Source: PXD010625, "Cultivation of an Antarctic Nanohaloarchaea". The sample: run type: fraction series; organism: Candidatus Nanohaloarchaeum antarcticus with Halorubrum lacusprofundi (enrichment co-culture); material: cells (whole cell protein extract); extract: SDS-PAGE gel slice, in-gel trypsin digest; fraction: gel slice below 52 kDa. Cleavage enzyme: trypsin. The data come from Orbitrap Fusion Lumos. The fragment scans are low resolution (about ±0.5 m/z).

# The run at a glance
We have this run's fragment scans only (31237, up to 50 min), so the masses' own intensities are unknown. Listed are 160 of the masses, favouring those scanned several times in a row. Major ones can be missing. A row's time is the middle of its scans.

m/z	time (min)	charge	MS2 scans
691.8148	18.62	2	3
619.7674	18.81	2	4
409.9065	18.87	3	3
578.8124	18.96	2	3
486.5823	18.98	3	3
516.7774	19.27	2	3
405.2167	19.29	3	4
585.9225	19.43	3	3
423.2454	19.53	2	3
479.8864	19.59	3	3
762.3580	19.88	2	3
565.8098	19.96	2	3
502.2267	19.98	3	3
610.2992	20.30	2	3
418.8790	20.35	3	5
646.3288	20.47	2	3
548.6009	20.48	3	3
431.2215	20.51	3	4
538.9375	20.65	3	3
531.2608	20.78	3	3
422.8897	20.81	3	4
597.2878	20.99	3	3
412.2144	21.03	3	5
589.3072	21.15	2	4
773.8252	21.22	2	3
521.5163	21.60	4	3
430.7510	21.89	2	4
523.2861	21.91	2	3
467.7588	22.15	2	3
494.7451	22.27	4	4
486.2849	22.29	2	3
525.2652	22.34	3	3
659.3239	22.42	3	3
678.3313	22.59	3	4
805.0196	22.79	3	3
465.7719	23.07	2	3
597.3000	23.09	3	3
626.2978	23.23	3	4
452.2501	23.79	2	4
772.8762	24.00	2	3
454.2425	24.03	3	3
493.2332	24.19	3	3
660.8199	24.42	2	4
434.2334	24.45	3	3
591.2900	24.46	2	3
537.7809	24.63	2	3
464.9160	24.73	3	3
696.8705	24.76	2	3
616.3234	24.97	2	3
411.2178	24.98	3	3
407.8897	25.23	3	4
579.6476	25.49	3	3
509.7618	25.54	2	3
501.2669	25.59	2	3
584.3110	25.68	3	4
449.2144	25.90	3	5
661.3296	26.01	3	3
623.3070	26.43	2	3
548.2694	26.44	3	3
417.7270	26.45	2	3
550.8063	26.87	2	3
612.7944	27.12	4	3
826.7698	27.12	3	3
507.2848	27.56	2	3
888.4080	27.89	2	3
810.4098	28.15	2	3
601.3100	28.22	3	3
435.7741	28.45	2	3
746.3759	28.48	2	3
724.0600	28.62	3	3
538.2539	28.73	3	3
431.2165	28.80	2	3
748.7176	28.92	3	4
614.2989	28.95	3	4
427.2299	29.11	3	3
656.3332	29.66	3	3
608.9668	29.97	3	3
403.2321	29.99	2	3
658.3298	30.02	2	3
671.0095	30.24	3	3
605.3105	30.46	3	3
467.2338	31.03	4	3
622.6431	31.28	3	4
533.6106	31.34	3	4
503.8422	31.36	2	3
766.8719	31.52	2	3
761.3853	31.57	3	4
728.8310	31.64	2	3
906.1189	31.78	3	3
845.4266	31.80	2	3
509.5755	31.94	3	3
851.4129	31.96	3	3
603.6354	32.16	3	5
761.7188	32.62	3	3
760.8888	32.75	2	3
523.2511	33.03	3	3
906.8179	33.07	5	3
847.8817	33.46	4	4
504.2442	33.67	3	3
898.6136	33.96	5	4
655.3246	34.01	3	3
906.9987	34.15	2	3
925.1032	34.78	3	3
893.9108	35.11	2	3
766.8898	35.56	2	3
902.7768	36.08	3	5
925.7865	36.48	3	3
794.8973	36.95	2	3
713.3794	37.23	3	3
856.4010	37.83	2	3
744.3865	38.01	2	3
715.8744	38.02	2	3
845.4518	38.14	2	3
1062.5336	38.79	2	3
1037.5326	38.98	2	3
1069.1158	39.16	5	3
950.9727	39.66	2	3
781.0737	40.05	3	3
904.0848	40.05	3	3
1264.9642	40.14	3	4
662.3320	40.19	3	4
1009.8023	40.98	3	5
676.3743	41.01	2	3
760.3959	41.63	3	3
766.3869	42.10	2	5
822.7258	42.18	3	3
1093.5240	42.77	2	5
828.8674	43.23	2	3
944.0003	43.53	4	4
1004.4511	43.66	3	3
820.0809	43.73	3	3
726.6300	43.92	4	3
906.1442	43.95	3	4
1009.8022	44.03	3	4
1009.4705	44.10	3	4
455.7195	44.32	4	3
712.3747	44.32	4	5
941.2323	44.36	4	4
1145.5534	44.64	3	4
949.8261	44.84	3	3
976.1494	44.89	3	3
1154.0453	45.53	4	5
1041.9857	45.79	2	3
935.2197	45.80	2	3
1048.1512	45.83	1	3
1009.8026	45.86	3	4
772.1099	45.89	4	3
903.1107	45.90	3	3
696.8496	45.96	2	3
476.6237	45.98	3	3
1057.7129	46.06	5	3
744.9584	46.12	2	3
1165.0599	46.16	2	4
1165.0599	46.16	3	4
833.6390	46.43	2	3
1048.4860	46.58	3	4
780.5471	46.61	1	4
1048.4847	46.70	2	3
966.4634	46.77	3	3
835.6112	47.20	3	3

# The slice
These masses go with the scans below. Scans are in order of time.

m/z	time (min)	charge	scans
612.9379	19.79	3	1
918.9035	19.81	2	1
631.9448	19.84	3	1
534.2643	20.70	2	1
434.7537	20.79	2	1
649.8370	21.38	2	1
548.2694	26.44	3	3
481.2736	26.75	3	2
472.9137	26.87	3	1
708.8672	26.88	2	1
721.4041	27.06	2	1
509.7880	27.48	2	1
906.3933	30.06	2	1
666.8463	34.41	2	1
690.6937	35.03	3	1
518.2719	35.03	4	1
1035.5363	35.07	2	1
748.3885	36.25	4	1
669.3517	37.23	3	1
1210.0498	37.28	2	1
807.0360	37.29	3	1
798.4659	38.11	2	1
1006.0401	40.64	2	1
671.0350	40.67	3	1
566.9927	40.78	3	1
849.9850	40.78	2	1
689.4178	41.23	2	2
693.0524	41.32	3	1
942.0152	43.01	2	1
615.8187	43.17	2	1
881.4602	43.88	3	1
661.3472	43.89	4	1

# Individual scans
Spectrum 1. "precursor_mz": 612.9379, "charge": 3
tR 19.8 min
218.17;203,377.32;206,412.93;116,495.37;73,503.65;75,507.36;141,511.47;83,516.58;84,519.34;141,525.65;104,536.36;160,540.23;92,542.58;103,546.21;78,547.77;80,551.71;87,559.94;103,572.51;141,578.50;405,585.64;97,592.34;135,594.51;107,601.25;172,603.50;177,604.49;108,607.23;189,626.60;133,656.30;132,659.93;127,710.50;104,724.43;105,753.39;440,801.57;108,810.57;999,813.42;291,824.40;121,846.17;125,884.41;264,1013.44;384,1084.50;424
Ion assignments: 218.17 y2, 519.34 y5, 656.30 y6, 753.39 y7, 377.32 y7++, 824.40 y8, 546.21 y15+++, 601.25 b5, 813.42 b7, 884.41 b8, 1013.44 b9, 507.36 b9++, 1084.50 b10, 659.93 b12++, 724.43 b13++, 810.57 b15++, 846.17 b16++, 801.57 b15-H2O++, 412.93 y8++ or y12+++, 607.23 precursor-H2O+++
Sequences that fit:
1. AEERDPDAEAPHEGDAK: 99%

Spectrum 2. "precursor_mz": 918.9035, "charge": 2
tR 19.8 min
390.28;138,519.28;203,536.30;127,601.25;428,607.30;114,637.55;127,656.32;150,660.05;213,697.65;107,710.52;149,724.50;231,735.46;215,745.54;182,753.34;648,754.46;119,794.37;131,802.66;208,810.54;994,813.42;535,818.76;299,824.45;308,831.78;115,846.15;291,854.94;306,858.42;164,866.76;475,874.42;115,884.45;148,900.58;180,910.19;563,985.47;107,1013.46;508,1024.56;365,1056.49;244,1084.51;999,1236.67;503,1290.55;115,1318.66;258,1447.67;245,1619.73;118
The same neutral mass as scan 1, at another charge and at about the same time. Recurring here: scan 1's b12++, b13++, b15++, b16++, y5, y6, y7 and y8.
Ion assignments: 390.28 y4, 519.28 y5, 656.32 y6, 753.34 y7, 824.45 y8, 1024.56 y10, 1236.67 y12, 601.25 b5, 813.42 b7, 884.45 b8, 1013.46 b9, 1084.51 b10, 1318.66 b12, 660.05 b12++, 1447.67 b13, 724.50 b13++, 1619.73 b15, 810.54 b15++, 846.15 b16++, 735.46 y7-H2O, 745.54 y14-H2O++, 874.42 y16-H2O++, 985.47 a9, 1056.49 a10, 910.19 precursor-H2O++, 754.46 y7 iso1
Sequences that fit:
1. AEERDPDAEAPHEGDAK: 99%

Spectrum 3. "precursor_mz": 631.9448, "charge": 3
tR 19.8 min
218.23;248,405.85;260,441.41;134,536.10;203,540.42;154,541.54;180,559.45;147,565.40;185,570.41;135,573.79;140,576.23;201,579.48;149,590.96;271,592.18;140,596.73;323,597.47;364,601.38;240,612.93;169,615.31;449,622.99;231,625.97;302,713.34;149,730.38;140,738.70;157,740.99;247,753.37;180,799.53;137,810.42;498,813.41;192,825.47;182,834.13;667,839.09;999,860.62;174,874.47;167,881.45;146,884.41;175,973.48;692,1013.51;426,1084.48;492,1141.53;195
Ion assignments: 218.23 y2, 576.23 y5, 713.34 y6, 810.42 y7, 405.85 y7++, 881.45 y8, 441.41 y8++, 541.54 y10++, 565.40 y15+++, 601.38 b5, 813.41 b7, 884.41 b8, 1013.51 b9, 1084.48 b10, 839.09 b15++, 874.47 b16++, 625.97 precursor-H2O+++
Sequences that fit:
1. AEERDPDAEAPHEGD[Carbamidomethyl]AK: 35%
2. AEERDPDAEAPHE[Carbamidomethyl]GDAK: 30%
3. AEERDPDAEAPH[Carbamidomethyl]EGDAK: 5%

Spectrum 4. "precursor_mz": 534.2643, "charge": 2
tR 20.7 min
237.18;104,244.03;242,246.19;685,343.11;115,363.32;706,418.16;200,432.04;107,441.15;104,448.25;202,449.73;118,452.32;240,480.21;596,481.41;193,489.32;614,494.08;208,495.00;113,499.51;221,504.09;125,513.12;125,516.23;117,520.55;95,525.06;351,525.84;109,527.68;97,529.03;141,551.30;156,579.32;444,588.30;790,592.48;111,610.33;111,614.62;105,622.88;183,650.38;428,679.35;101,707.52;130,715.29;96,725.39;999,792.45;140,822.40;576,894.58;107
Ion assignments: 246.19 y2, 418.16 y4, 489.32 y5, 588.30 y6, 725.39 y7, 363.32 y7++, 448.25 y9++, 244.03 b3, 343.11 b4, 480.21 b5, 579.32 b6, 650.38 b7, 822.40 b9, 551.30 a6, 679.35 a8, 525.06 precursor-H2O++
Sequences that fit:
1. GDAVHVAGDAR: 99%

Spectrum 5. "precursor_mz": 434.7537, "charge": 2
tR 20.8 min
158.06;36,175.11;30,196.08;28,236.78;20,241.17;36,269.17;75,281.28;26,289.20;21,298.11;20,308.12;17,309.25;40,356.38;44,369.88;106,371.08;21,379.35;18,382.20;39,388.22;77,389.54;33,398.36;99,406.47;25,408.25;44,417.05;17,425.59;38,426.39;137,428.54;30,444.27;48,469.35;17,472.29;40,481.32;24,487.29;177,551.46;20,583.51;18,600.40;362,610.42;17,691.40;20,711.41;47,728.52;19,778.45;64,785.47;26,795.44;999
Ion assignments: 175.11 y1, 472.29 y4, 600.40 y5, 406.47 y8++, 269.17 b4, 158.06 y1-NH3, 241.17 a4
Sequences that fit:
1. GGPGKLSPR: 85%

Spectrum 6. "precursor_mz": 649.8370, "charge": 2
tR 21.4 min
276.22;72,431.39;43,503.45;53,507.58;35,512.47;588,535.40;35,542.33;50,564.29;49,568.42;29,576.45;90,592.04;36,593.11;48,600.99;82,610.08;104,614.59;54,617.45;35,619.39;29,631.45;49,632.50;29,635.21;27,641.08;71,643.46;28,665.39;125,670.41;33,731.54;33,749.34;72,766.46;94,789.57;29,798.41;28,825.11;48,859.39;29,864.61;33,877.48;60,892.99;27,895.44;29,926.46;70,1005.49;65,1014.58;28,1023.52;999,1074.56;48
Ion assignments: 431.39 y4, 568.42 y5, 665.39 y6, 766.46 y7, 926.46 y8, 1023.52 y9, 512.47 y9++, 576.45 y10++, 276.22 b2, 749.34 y7-NH3, 1005.49 y9-H2O
Sequences that fit:
1. FKPC[Carbamidomethyl]TPHGVQK: 99%

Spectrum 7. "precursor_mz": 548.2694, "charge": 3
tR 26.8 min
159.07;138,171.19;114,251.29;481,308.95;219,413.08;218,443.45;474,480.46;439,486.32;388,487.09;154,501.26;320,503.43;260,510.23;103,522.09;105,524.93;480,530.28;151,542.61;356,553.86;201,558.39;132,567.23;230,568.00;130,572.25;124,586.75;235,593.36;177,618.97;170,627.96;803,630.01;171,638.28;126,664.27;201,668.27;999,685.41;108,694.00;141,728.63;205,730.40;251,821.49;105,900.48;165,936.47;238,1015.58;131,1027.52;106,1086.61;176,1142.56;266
Ion assignments: no ion series assigned
Sequences that fit: unidentified

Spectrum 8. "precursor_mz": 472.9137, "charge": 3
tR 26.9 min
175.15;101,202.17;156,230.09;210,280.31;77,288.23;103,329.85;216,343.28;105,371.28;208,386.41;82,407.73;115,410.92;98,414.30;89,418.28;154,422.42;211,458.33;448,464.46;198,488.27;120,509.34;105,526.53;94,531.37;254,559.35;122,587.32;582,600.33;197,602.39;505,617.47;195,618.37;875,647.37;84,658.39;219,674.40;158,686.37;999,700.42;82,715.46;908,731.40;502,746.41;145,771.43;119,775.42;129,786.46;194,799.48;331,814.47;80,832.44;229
Ion assignments: 175.15 y1, 371.28 y3, 458.33 y4, 618.37 y5, 731.40 y6, 488.27 b4, 587.32 b5, 686.37 b6, 799.48 b7, 600.33 y5-H2O, 559.35 a5
Sequences that fit:
1. SERDVVLC[Carbamidomethyl]SPVR: 99%

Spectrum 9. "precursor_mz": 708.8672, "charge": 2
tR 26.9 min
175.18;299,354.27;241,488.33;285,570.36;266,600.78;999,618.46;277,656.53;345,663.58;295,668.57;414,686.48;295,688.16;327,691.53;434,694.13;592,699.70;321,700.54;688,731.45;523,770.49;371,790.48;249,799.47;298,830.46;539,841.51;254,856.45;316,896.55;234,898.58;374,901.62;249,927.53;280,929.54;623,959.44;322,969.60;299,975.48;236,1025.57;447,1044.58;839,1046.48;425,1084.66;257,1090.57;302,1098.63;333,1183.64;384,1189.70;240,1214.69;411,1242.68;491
The same neutral mass as scan 8, at another charge and at about the same time. Shared peaks include that scan's b4, b6, b7, y1, y5 and y6.
Ion assignments: 175.18 y1, 618.46 y5, 731.45 y6, 830.46 y7, 929.54 y8, 1044.58 y9, 600.78 y10++, 488.33 b4, 686.48 b6, 799.47 b7, 959.44 b8, 1046.48 b9, 1242.68 b11, 354.27 y3-NH3, 570.36 b5-NH3, 699.70 precursor-H2O++
Sequences that fit:
1. SERDVVLC[Carbamidomethyl]SPVR: 99%

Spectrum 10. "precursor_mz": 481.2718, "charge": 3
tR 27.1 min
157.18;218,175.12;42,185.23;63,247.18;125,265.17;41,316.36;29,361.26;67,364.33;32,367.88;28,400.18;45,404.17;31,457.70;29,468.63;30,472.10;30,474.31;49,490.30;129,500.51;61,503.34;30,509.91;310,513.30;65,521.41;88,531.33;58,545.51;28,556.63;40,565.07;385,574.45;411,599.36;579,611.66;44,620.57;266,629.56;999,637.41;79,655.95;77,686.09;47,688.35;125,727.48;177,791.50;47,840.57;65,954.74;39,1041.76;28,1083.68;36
Ion assignments: 175.12 y1, 599.36 y5, 727.48 y6, 364.33 y6++, 840.57 y7, 954.74 y8, 1041.76 y9, 521.41 y9++, 565.07 y10++, 629.56 y11++, 686.09 y12++, 185.23 b2, 620.57 y11-H2O++, 157.18 a2 or y1-H2O
Sequences that fit:
1. AIESSNLKPVIDR: 99%

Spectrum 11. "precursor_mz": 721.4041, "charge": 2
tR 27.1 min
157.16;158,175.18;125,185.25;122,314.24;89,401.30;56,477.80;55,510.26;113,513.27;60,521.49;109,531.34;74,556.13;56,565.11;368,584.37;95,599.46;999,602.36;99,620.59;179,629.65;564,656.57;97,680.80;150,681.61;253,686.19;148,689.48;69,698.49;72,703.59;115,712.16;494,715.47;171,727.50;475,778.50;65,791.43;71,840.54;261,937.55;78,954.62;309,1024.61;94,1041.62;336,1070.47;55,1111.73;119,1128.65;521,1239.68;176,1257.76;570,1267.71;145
The same neutral mass as scan 10, at another charge and at about the same time. The peaks in common include scan 10's y6, y7, y8, y9, y9++, y10++, y11++ and y12++.
Ion assignments: 175.18 y1, 599.46 y5, 727.50 y6, 840.54 y7, 954.62 y8, 477.80 y8++, 1041.62 y9, 521.49 y9++, 1128.65 y10, 565.11 y10++, 1257.76 y11, 629.65 y11++, 686.19 y12++, 185.25 b2, 314.24 b3, 401.30 b4, 602.36 b6, 715.47 b7, 1267.71 b12, 937.55 y8-NH3, 1024.61 y9-NH3, 1111.73 y10-NH3, 1239.68 y11-H2O, 620.59 y11-H2O++, 584.37 b6-H2O, 698.49 b7-NH3, 157.16 a2 or y1-H2O, 712.16 precursor-H2O++
Sequences that fit:
1. AIESSNLKPVIDR: 99%

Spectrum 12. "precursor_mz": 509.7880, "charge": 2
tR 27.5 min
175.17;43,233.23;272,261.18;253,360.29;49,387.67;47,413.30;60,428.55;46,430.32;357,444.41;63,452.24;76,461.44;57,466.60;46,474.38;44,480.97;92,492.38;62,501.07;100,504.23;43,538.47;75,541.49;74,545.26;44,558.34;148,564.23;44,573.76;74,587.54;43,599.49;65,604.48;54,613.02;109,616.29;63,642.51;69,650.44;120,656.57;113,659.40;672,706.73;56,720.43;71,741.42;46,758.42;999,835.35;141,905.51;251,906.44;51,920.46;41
Ion assignments: 175.17 y1, 430.32 y4, 558.34 y5, 659.40 y6, 758.42 y7, 905.51 y8, 261.18 b2, 360.29 b3, 461.44 b4, 413.30 y4-NH3, 741.42 y7-NH3, 233.23 a2, 501.07 precursor-H2O++, 906.44 y8 iso1
Sequences that fit:
1. LFVTQPGTR: 99%

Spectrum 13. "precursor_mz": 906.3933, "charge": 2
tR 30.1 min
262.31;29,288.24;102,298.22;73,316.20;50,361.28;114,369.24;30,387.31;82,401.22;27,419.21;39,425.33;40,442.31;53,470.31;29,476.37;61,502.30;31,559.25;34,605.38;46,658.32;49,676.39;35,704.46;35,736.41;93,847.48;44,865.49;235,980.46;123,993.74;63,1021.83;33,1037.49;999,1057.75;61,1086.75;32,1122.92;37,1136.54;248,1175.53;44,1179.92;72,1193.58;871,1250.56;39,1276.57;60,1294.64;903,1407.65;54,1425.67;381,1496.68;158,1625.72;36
Ion assignments: 262.31 y2, 361.28 y3, 476.37 y4, 605.38 y5, 736.41 y6, 865.49 y7, 980.46 y8, 1037.49 y9, 1136.54 y10, 1193.58 y11, 1294.64 y12, 1425.67 y13, 1496.68 y14, 1625.72 y15, 316.20 b3, 387.31 b4, 676.39 b7, 847.48 y7-H2O, 1175.53 y11-H2O, 1276.57 y12-H2O, 1407.65 y13-H2O, 704.46 y13-H2O++, 298.22 b3-H2O, 369.24 b4-H2O, 658.32 b7-H2O, 288.24 a3
Sequences that fit:
1. VSEAMTGVGDEMEDVSR: 99%

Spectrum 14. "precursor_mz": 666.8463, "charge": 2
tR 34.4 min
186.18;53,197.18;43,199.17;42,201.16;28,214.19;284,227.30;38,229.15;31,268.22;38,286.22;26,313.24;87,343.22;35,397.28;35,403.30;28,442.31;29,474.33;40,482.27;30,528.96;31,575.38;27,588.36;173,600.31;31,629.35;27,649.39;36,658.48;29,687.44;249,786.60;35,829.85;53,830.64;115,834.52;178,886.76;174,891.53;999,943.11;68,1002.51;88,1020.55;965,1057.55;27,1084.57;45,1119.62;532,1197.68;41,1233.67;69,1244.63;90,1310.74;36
Ion assignments: 403.30 y3, 474.33 y4, 588.36 y5, 687.44 y6, 834.52 y7, 891.53 y8, 1020.55 y9, 1119.62 y10, 1233.67 y11, 214.19 b2, 313.24 b3, 442.31 b4, 286.22 y2-H2O, 1002.51 y9-H2O, 197.18 b2-NH3, 482.27 b5-NH3, 629.35 b6-NH3, 186.18 a2
Sequences that fit:
1. VNVEGFVNAVER: 99%

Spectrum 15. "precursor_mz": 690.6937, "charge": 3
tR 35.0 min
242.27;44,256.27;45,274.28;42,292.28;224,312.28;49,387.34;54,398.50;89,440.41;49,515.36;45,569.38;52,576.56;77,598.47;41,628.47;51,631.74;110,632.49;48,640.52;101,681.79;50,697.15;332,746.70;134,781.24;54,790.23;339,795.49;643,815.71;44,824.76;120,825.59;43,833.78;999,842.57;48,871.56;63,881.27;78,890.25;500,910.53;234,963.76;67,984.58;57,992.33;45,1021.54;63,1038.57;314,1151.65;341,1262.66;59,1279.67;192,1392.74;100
Ion assignments: 312.28 y2, 440.41 y3, 569.38 y4, 795.49 y6, 398.50 y6++, 910.53 y7, 1038.57 y8, 1151.65 y9, 576.56 y9++, 1279.67 y10, 640.52 y10++, 1392.74 y11, 697.15 y11++, 746.70 y12++, 790.23 y13++, 833.78 y14++, 890.25 y15++, 963.76 y16++, 992.33 y17++, 292.28 b3, 1021.54 y8-NH3, 1262.66 y10-NH3, 824.76 y14-H2O++, 881.27 y15-H2O++, 274.28 b3-H2O, 387.34 b4-H2O, 631.74 y10-H2O++ or y10-NH3++
Sequences that fit:
1. SGFLSSVLQLQDPEEKHR: 99%

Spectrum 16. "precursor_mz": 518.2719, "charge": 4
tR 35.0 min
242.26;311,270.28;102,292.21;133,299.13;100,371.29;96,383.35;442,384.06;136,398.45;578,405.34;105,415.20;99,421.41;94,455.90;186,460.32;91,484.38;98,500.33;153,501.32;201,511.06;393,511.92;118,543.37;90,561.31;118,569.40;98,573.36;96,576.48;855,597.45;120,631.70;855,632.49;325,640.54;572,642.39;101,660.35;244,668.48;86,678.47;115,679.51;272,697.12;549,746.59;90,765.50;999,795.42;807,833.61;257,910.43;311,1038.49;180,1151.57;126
Same neutral mass as scan 15, at another charge and at about the same time. Recurring here: scan 15's y7, y8, y9, y9++, y10++, y11++, y12++ and y14++.
Ion assignments: 569.40 y4, 795.42 y6, 398.45 y6++, 910.43 y7, 455.90 y7++, 1038.49 y8, 1151.57 y9, 576.48 y9++, 640.54 y10++, 697.12 y11++, 746.59 y12++, 833.61 y14++, 292.21 b3, 405.34 b4, 460.32 b9++, 561.31 b6-H2O, 660.35 b7-H2O
Sequences that fit:
1. SGFLSSVLQLQDPEEKHR: 99%

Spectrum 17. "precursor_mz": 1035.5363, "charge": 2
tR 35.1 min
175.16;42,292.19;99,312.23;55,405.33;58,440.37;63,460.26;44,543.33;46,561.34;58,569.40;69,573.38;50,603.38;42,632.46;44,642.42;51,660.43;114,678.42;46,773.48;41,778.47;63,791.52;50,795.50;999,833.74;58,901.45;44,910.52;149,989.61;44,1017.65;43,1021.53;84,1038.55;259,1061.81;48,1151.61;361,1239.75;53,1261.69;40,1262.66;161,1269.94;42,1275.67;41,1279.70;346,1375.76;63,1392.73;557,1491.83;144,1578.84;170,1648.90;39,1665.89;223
Same neutral mass as scan 16, in a different charge state and at about the same time. The peaks in common include that scan's b3, b4, y4, y6, y7, y8, y9 and y14++.
Ion assignments: 175.16 y1, 312.23 y2, 440.37 y3, 569.40 y4, 795.50 y6, 910.52 y7, 1038.55 y8, 1151.61 y9, 1279.70 y10, 1392.73 y11, 1491.83 y12, 1578.84 y13, 1665.89 y14, 833.74 y14++, 292.19 b3, 405.33 b4, 678.42 b7, 791.52 b8, 1275.67 b12, 778.47 y6-NH3, 1021.53 y8-NH3, 1261.69 y10-H2O, 1262.66 y10-NH3, 1375.76 y11-NH3, 1648.90 y14-NH3, 561.34 b6-H2O, 660.43 b7-H2O, 773.48 b8-H2O, 901.45 b9-H2O
Sequences that fit:
1. SGFLSSVLQLQDPEEKHR: 99%

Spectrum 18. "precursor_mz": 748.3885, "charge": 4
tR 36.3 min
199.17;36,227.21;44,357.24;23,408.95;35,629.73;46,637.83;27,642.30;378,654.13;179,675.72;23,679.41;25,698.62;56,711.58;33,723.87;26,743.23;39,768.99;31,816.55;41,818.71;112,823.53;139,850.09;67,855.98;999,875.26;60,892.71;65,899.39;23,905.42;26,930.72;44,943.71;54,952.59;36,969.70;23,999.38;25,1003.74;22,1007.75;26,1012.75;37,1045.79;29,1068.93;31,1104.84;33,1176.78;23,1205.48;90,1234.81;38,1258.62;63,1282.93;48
Ion assignments: 357.24 y4, 952.59 y11, 654.13 y14++, 711.58 y15++, 768.99 y16++, 818.71 y17++, 875.26 y18++, 943.71 y19++, 1007.75 y20++, 823.53 y24+++
Sequences that fit:
1. VTPEPPENIQHIVDDVRVPVGASLASGGH: 99%

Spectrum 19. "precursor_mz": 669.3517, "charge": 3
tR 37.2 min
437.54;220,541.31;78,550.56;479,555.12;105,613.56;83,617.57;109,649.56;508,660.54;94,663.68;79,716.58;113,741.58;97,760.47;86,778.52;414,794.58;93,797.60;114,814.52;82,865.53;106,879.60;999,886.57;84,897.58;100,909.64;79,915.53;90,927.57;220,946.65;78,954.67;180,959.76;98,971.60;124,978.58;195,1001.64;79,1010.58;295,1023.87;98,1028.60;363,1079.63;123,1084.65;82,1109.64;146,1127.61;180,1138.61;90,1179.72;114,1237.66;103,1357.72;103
Ion assignments: 437.54 y3, 550.56 y4, 649.56 y5, 778.52 y6, 879.60 y7, 978.58 y8, 1079.63 y9, 741.58 b7, 927.57 b9, 1028.60 b10, 1127.61 b11, 1357.72 b13, 760.47 y6-H2O, 909.64 b9-H2O, 1010.58 b10-H2O, 1109.64 b11-H2O, 663.68 precursor-H2O+++
Sequences that fit:
1. IKGVLDDGETVTEVIFDR: 99%

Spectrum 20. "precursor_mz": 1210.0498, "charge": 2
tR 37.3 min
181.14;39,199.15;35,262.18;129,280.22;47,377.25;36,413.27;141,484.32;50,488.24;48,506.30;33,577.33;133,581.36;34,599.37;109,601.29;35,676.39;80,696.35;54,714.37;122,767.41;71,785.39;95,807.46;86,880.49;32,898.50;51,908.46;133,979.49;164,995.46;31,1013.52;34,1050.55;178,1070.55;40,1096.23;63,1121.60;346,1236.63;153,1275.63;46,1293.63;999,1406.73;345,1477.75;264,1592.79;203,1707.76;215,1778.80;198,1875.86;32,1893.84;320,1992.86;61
Ion assignments: 262.18 y2, 377.25 y3, 506.30 y4, 577.33 y5, 676.39 y6, 807.46 y7, 908.46 y8, 979.49 y9, 1050.55 y10, 1121.60 y11, 1236.63 y12, 1293.63 y13, 1406.73 y14, 1477.75 y15, 1592.79 y16, 1707.76 y17, 1778.80 y18, 1893.84 y19, 1992.86 y20, 1096.23 y22++, 1013.52 b10, 488.24 y4-H2O, 1275.63 y13-H2O, 1875.86 y19-H2O, 995.46 b10-H2O
Sequences that fit:
1. EVPTVDADDAIGDAAATMVAEDSR: 99%

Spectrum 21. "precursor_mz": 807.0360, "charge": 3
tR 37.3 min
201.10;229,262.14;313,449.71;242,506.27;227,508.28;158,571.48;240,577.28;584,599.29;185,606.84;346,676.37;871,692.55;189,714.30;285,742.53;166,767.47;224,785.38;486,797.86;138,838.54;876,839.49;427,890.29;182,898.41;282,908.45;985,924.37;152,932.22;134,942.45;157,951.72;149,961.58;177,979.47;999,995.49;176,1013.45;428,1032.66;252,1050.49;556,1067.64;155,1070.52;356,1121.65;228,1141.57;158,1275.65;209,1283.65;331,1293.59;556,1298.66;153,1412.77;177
The same neutral mass as scan 20, at another charge and at about the same time. The peaks in common include that scan's y4, y5, y6, y8, y9, y10, y11 and y13.
Ion assignments: 262.14 y2, 506.27 y4, 577.28 y5, 676.37 y6, 908.45 y8, 979.47 y9, 1050.49 y10, 1121.65 y11, 1293.59 y13, 942.45 b9, 1013.45 b10, 1298.66 b13, 508.28 b5-H2O, 924.37 b9-H2O, 995.49 b10-H2O, 797.86 b17-H2O++, 1070.52 b22-H2O++, 201.10 a2, 890.29 y18++ or y8-H2O
Sequences that fit:
1. EVPTVDADDAIGDAAATMVAEDSR: 99%

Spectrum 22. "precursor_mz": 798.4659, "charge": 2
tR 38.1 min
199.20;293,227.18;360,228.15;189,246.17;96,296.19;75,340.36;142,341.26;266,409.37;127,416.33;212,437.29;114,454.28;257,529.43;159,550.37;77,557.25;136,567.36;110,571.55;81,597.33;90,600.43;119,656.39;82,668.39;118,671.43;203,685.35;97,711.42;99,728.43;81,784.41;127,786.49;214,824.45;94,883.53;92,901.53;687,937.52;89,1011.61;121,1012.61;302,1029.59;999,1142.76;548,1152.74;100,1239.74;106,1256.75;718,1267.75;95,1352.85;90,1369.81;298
Ion assignments: 246.17 y2, 416.33 y4, 529.43 y5, 600.43 y6, 671.43 y7, 786.49 y8, 901.53 y9, 1029.59 y10, 1142.76 y11, 1256.75 y12, 1369.81 y13, 685.35 y13++, 227.18 b2, 340.36 b3, 454.28 b4, 567.36 b5, 883.53 y9-H2O, 1011.61 y10-H2O, 1012.61 y10-NH3, 1239.74 y12-NH3, 1352.85 y13-NH3, 437.29 b4-NH3, 550.37 b5-NH3, 199.20 a2, 1152.74 a11
Sequences that fit:
1. LLLNLQDDAAIAVVK: 90%

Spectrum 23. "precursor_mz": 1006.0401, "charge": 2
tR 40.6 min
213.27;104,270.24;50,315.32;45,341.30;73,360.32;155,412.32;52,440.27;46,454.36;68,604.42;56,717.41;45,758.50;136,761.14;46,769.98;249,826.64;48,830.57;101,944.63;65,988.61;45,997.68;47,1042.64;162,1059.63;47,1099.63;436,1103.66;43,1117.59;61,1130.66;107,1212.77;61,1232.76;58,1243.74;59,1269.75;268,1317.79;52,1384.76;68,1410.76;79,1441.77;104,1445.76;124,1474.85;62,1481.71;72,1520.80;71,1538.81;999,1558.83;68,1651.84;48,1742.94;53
Ion assignments: 604.42 y5, 717.41 y6, 830.57 y7, 1042.64 y9, 1099.63 y10, 1212.77 y11, 1269.75 y12, 1384.76 y13, 1441.77 y14, 1538.81 y15, 769.98 y15++, 1651.84 y16, 826.64 y16++, 213.27 b2, 360.32 b3, 1520.80 y15-H2O, 761.14 y15-H2O++
Sequences that fit:
1. VLFLPGDGIGPDIIAQTER: 90%

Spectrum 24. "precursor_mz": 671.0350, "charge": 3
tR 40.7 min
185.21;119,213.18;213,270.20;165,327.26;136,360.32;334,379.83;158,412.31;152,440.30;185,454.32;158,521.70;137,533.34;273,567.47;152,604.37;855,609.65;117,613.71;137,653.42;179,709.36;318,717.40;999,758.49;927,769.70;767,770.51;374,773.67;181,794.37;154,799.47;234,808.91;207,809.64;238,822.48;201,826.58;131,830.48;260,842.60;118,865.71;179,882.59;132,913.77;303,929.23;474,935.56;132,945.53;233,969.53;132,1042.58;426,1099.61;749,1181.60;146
Same neutral mass as scan 23, in a different charge state and at about the same time. Recurring here: that scan's b3, y5, y6, y7, y9, y10, y15++ and y16++.
Ion assignments: 533.34 y4, 604.37 y5, 717.40 y6, 830.48 y7, 945.53 y8, 1042.58 y9, 521.70 y9++, 1099.61 y10, 769.70 y15++, 826.58 y16++, 213.18 b2, 360.32 b3, 799.47 b8, 969.53 b10, 1181.60 b12, 185.21 a2
Sequences that fit:
1. VLFLPGDGIGPDIIAQTER: 99%

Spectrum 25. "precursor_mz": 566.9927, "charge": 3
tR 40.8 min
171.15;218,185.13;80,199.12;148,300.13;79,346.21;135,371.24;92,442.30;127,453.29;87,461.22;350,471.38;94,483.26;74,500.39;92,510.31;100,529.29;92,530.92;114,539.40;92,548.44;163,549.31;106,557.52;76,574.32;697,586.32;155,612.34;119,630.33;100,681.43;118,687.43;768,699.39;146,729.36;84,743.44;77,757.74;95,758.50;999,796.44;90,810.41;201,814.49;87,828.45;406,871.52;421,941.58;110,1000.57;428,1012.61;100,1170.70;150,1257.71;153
Ion assignments: 346.21 y4, 461.22 y5, 574.32 y6, 687.43 y7, 758.50 y8, 871.52 y9, 1000.57 y10, 557.52 y11++, 1170.70 y12, 1257.71 y13, 199.12 b2, 300.13 b3, 371.24 b4, 442.30 b5, 529.29 b6, 586.32 b7, 699.39 b8, 828.45 b9, 941.58 b10, 471.38 b10++, 1012.61 b11, 548.44 y11-H2O++, 681.43 b8-H2O, 810.41 b9-H2O, 171.15 a2
Sequences that fit:
1. VVTAASGIEIALLDAAGK: 99%

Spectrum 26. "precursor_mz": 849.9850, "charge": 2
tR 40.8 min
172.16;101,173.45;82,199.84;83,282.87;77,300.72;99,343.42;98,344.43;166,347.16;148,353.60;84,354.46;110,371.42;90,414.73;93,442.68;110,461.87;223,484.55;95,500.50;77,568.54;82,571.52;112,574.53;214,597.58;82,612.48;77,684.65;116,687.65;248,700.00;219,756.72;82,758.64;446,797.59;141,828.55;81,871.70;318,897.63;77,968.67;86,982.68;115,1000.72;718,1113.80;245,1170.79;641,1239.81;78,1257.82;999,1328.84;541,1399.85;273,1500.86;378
The same neutral mass as scan 25, in a different charge state and at about the same time. Recurring here: that scan's b9, y6, y7, y8, y9, y10, y12 and y13.
Ion assignments: 574.53 y6, 687.65 y7, 758.64 y8, 871.70 y9, 1000.72 y10, 1113.80 y11, 1170.79 y12, 1257.82 y13, 1328.84 y14, 1399.85 y15, 1500.86 y16, 371.42 b4, 442.68 b5, 828.55 b9, 982.68 y10-H2O, 1239.81 y13-H2O, 568.54 b7-H2O, 343.42 a4
Sequences that fit:
1. VVTAASGIEIALLDAAGK: 99%

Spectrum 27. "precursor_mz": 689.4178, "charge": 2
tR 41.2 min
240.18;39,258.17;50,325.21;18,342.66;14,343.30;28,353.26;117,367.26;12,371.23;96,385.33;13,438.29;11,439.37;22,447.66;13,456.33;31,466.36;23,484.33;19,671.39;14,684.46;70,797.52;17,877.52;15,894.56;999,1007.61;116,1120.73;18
Ion assignments: 684.46 y6, 894.56 y8, 1007.61 y9, 258.17 b3, 371.23 b4, 484.33 b5, 438.29 y4-H2O, 439.37 y4-NH3, 240.18 b3-H2O, 353.26 b4-H2O, 466.36 b5-H2O, 343.30 a4
Sequences that fit:
1. GVTIIPLPMPLAR: 99%

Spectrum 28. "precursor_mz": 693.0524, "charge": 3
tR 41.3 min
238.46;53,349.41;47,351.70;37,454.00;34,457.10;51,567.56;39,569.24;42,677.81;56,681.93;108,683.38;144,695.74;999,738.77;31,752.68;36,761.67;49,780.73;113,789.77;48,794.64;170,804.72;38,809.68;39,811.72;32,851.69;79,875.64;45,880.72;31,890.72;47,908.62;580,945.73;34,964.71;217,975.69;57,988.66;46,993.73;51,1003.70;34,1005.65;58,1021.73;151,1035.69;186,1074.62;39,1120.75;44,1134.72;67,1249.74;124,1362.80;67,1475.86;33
Ion assignments: 964.71 y10, 1035.69 y11, 1134.72 y12, 1249.74 y13, 1362.80 y14, 681.93 y14++, 1475.86 y15, 738.77 y15++, 804.72 b16++, 683.38 b13-H2O++ or b13-NH3++, 794.64 y8 or y16-NH3++
Sequences that fit:
1. YVPIELLDVAGLVPGAHEGK: 90%

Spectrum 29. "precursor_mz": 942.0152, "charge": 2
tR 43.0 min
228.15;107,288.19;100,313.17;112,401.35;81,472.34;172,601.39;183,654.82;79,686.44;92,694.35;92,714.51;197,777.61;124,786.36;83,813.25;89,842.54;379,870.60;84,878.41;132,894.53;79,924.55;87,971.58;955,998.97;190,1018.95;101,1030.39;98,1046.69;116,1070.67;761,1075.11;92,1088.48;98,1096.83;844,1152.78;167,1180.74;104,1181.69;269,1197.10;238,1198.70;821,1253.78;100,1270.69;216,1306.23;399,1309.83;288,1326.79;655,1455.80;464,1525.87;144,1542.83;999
Ion assignments: 288.19 y2, 401.35 y3, 472.34 y4, 601.39 y5, 714.51 y6, 842.54 y7, 971.58 y8, 1070.67 y9, 1198.70 y10, 1326.79 y11, 1455.80 y12, 1542.83 y13, 228.15 b3, 1180.74 y10-H2O, 1181.69 y10-NH3, 1309.83 y11-NH3, 654.82 y11-H2O++, 1525.87 y13-NH3, 894.53 b9-H2O, 313.17 a4
Sequences that fit:
1. GLGLSEQQVEQLEALLR: 99%

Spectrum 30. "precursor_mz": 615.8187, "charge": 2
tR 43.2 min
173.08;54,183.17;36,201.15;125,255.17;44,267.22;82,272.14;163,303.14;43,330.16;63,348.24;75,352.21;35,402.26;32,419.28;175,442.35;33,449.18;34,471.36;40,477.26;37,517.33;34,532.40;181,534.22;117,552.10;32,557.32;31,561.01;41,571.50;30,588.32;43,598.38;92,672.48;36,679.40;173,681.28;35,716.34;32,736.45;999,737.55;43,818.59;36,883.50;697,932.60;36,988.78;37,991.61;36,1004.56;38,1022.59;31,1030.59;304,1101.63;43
Ion assignments: 272.14 y2, 419.28 y3, 532.40 y4, 679.40 y5, 736.45 y6, 883.50 y7, 442.35 y7++, 1030.59 y8, 1101.63 y9, 201.15 b2, 348.24 b3, 255.17 y2-NH3, 402.26 y3-NH3, 183.17 b2-H2O, 330.16 b3-H2O, 477.26 b4-H2O, 534.22 b5-H2O, 681.28 b6-H2O, 173.08 a2, 737.55 y6 iso1
Sequences that fit:
1. EAFFGFLFPR: 99%

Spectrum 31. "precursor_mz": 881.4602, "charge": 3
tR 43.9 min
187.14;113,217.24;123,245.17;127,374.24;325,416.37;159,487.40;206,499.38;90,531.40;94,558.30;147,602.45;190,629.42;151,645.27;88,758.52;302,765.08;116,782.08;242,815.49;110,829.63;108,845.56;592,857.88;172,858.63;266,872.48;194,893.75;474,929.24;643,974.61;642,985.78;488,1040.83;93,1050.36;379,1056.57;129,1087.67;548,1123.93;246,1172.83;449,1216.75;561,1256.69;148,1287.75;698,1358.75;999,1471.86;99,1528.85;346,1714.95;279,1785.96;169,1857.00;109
Ion assignments: 416.37 y3, 531.40 y4, 602.45 y5, 758.52 y7, 845.56 y8, 974.61 y9, 1087.67 y10, 1216.75 y11, 1287.75 y12, 1358.75 y13, 1471.86 y14, 1528.85 y15, 765.08 y15++, 829.63 y16++, 1714.95 y17, 857.88 y17++, 1785.96 y18, 893.75 y18++, 1857.00 y19, 929.24 y19++, 985.78 y20++, 1050.36 y21++, 1123.93 y22++, 782.08 y23+++, 187.14 b2, 1056.57 b22++, 1256.69 a13 or y25++
Sequences that fit:
1. EGLPFELAAGEGIAAELESGVADLKR: 99%

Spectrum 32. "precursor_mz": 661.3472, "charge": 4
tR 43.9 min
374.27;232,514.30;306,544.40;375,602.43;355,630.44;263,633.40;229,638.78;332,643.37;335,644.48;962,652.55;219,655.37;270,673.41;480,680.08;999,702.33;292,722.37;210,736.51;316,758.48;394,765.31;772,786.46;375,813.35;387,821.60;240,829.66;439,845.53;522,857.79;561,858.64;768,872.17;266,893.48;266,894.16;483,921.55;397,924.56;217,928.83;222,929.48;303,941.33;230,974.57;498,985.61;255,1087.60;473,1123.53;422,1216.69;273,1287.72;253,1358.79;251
The same neutral mass as scan 31, at another charge and at about the same time. Recurring here: that scan's y12, y13, y15++, y16++, y17++, y18++, y19++ and y22++.
Ion assignments: 602.43 y5, 758.48 y7, 845.53 y8, 974.57 y9, 1087.60 y10, 1216.69 y11, 1287.72 y12, 644.48 y12++, 1358.79 y13, 680.08 y13++, 736.51 y14++, 765.31 y15++, 829.66 y16++, 857.79 y17++, 893.48 y18++, 929.48 y19++, 1123.53 y22++, 673.41 b6, 786.46 b7, 655.37 b6-H2O, 544.40 b5 or y10++, 985.61 b10 or y20++
Sequences that fit:
1. EGLPFELAAGEGIAAELESGVADLKR: 99%

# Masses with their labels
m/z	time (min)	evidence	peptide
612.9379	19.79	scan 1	AEERDPDAEAPHEGDAK
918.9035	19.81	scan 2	AEERDPDAEAPHEGDAK
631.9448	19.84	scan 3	AEERDPDAEAPHEGD[Carbamidomethyl]AK (only a guess)
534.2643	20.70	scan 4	GDAVHVAGDAR
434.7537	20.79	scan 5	GGPGKLSPR
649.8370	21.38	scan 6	FKPC[Carbamidomethyl]TPHGVQK
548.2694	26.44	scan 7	unknown
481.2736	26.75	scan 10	AIESSNLKPVIDR
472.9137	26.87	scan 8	SERDVVLC[Carbamidomethyl]SPVR
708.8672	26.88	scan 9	SERDVVLC[Carbamidomethyl]SPVR
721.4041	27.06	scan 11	AIESSNLKPVIDR
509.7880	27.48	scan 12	LFVTQPGTR
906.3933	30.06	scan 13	VSEAMTGVGDEMEDVSR
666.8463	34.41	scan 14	VNVEGFVNAVER
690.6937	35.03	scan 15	SGFLSSVLQLQDPEEKHR
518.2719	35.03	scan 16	SGFLSSVLQLQDPEEKHR
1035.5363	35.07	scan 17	SGFLSSVLQLQDPEEKHR
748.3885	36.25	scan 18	VTPEPPENIQHIVDDVRVPVGASLASGGH
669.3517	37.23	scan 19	IKGVLDDGETVTEVIFDR
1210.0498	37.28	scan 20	EVPTVDADDAIGDAAATMVAEDSR
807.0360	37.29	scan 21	EVPTVDADDAIGDAAATMVAEDSR
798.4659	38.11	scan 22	LLLNLQDDAAIAVVK
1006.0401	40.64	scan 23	VLFLPGDGIGPDIIAQTER
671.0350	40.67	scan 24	VLFLPGDGIGPDIIAQTER
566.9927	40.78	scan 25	VVTAASGIEIALLDAAGK
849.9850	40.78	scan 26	VVTAASGIEIALLDAAGK
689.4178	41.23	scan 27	GVTIIPLPMPLAR
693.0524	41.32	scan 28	YVPIELLDVAGLVPGAHEGK
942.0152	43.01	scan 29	GLGLSEQQVEQLEALLR
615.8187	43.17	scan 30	EAFFGFLFPR
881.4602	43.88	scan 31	EGLPFELAAGEGIAAELESGVADLKR
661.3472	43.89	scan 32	EGLPFELAAGEGIAAELESGVADLKR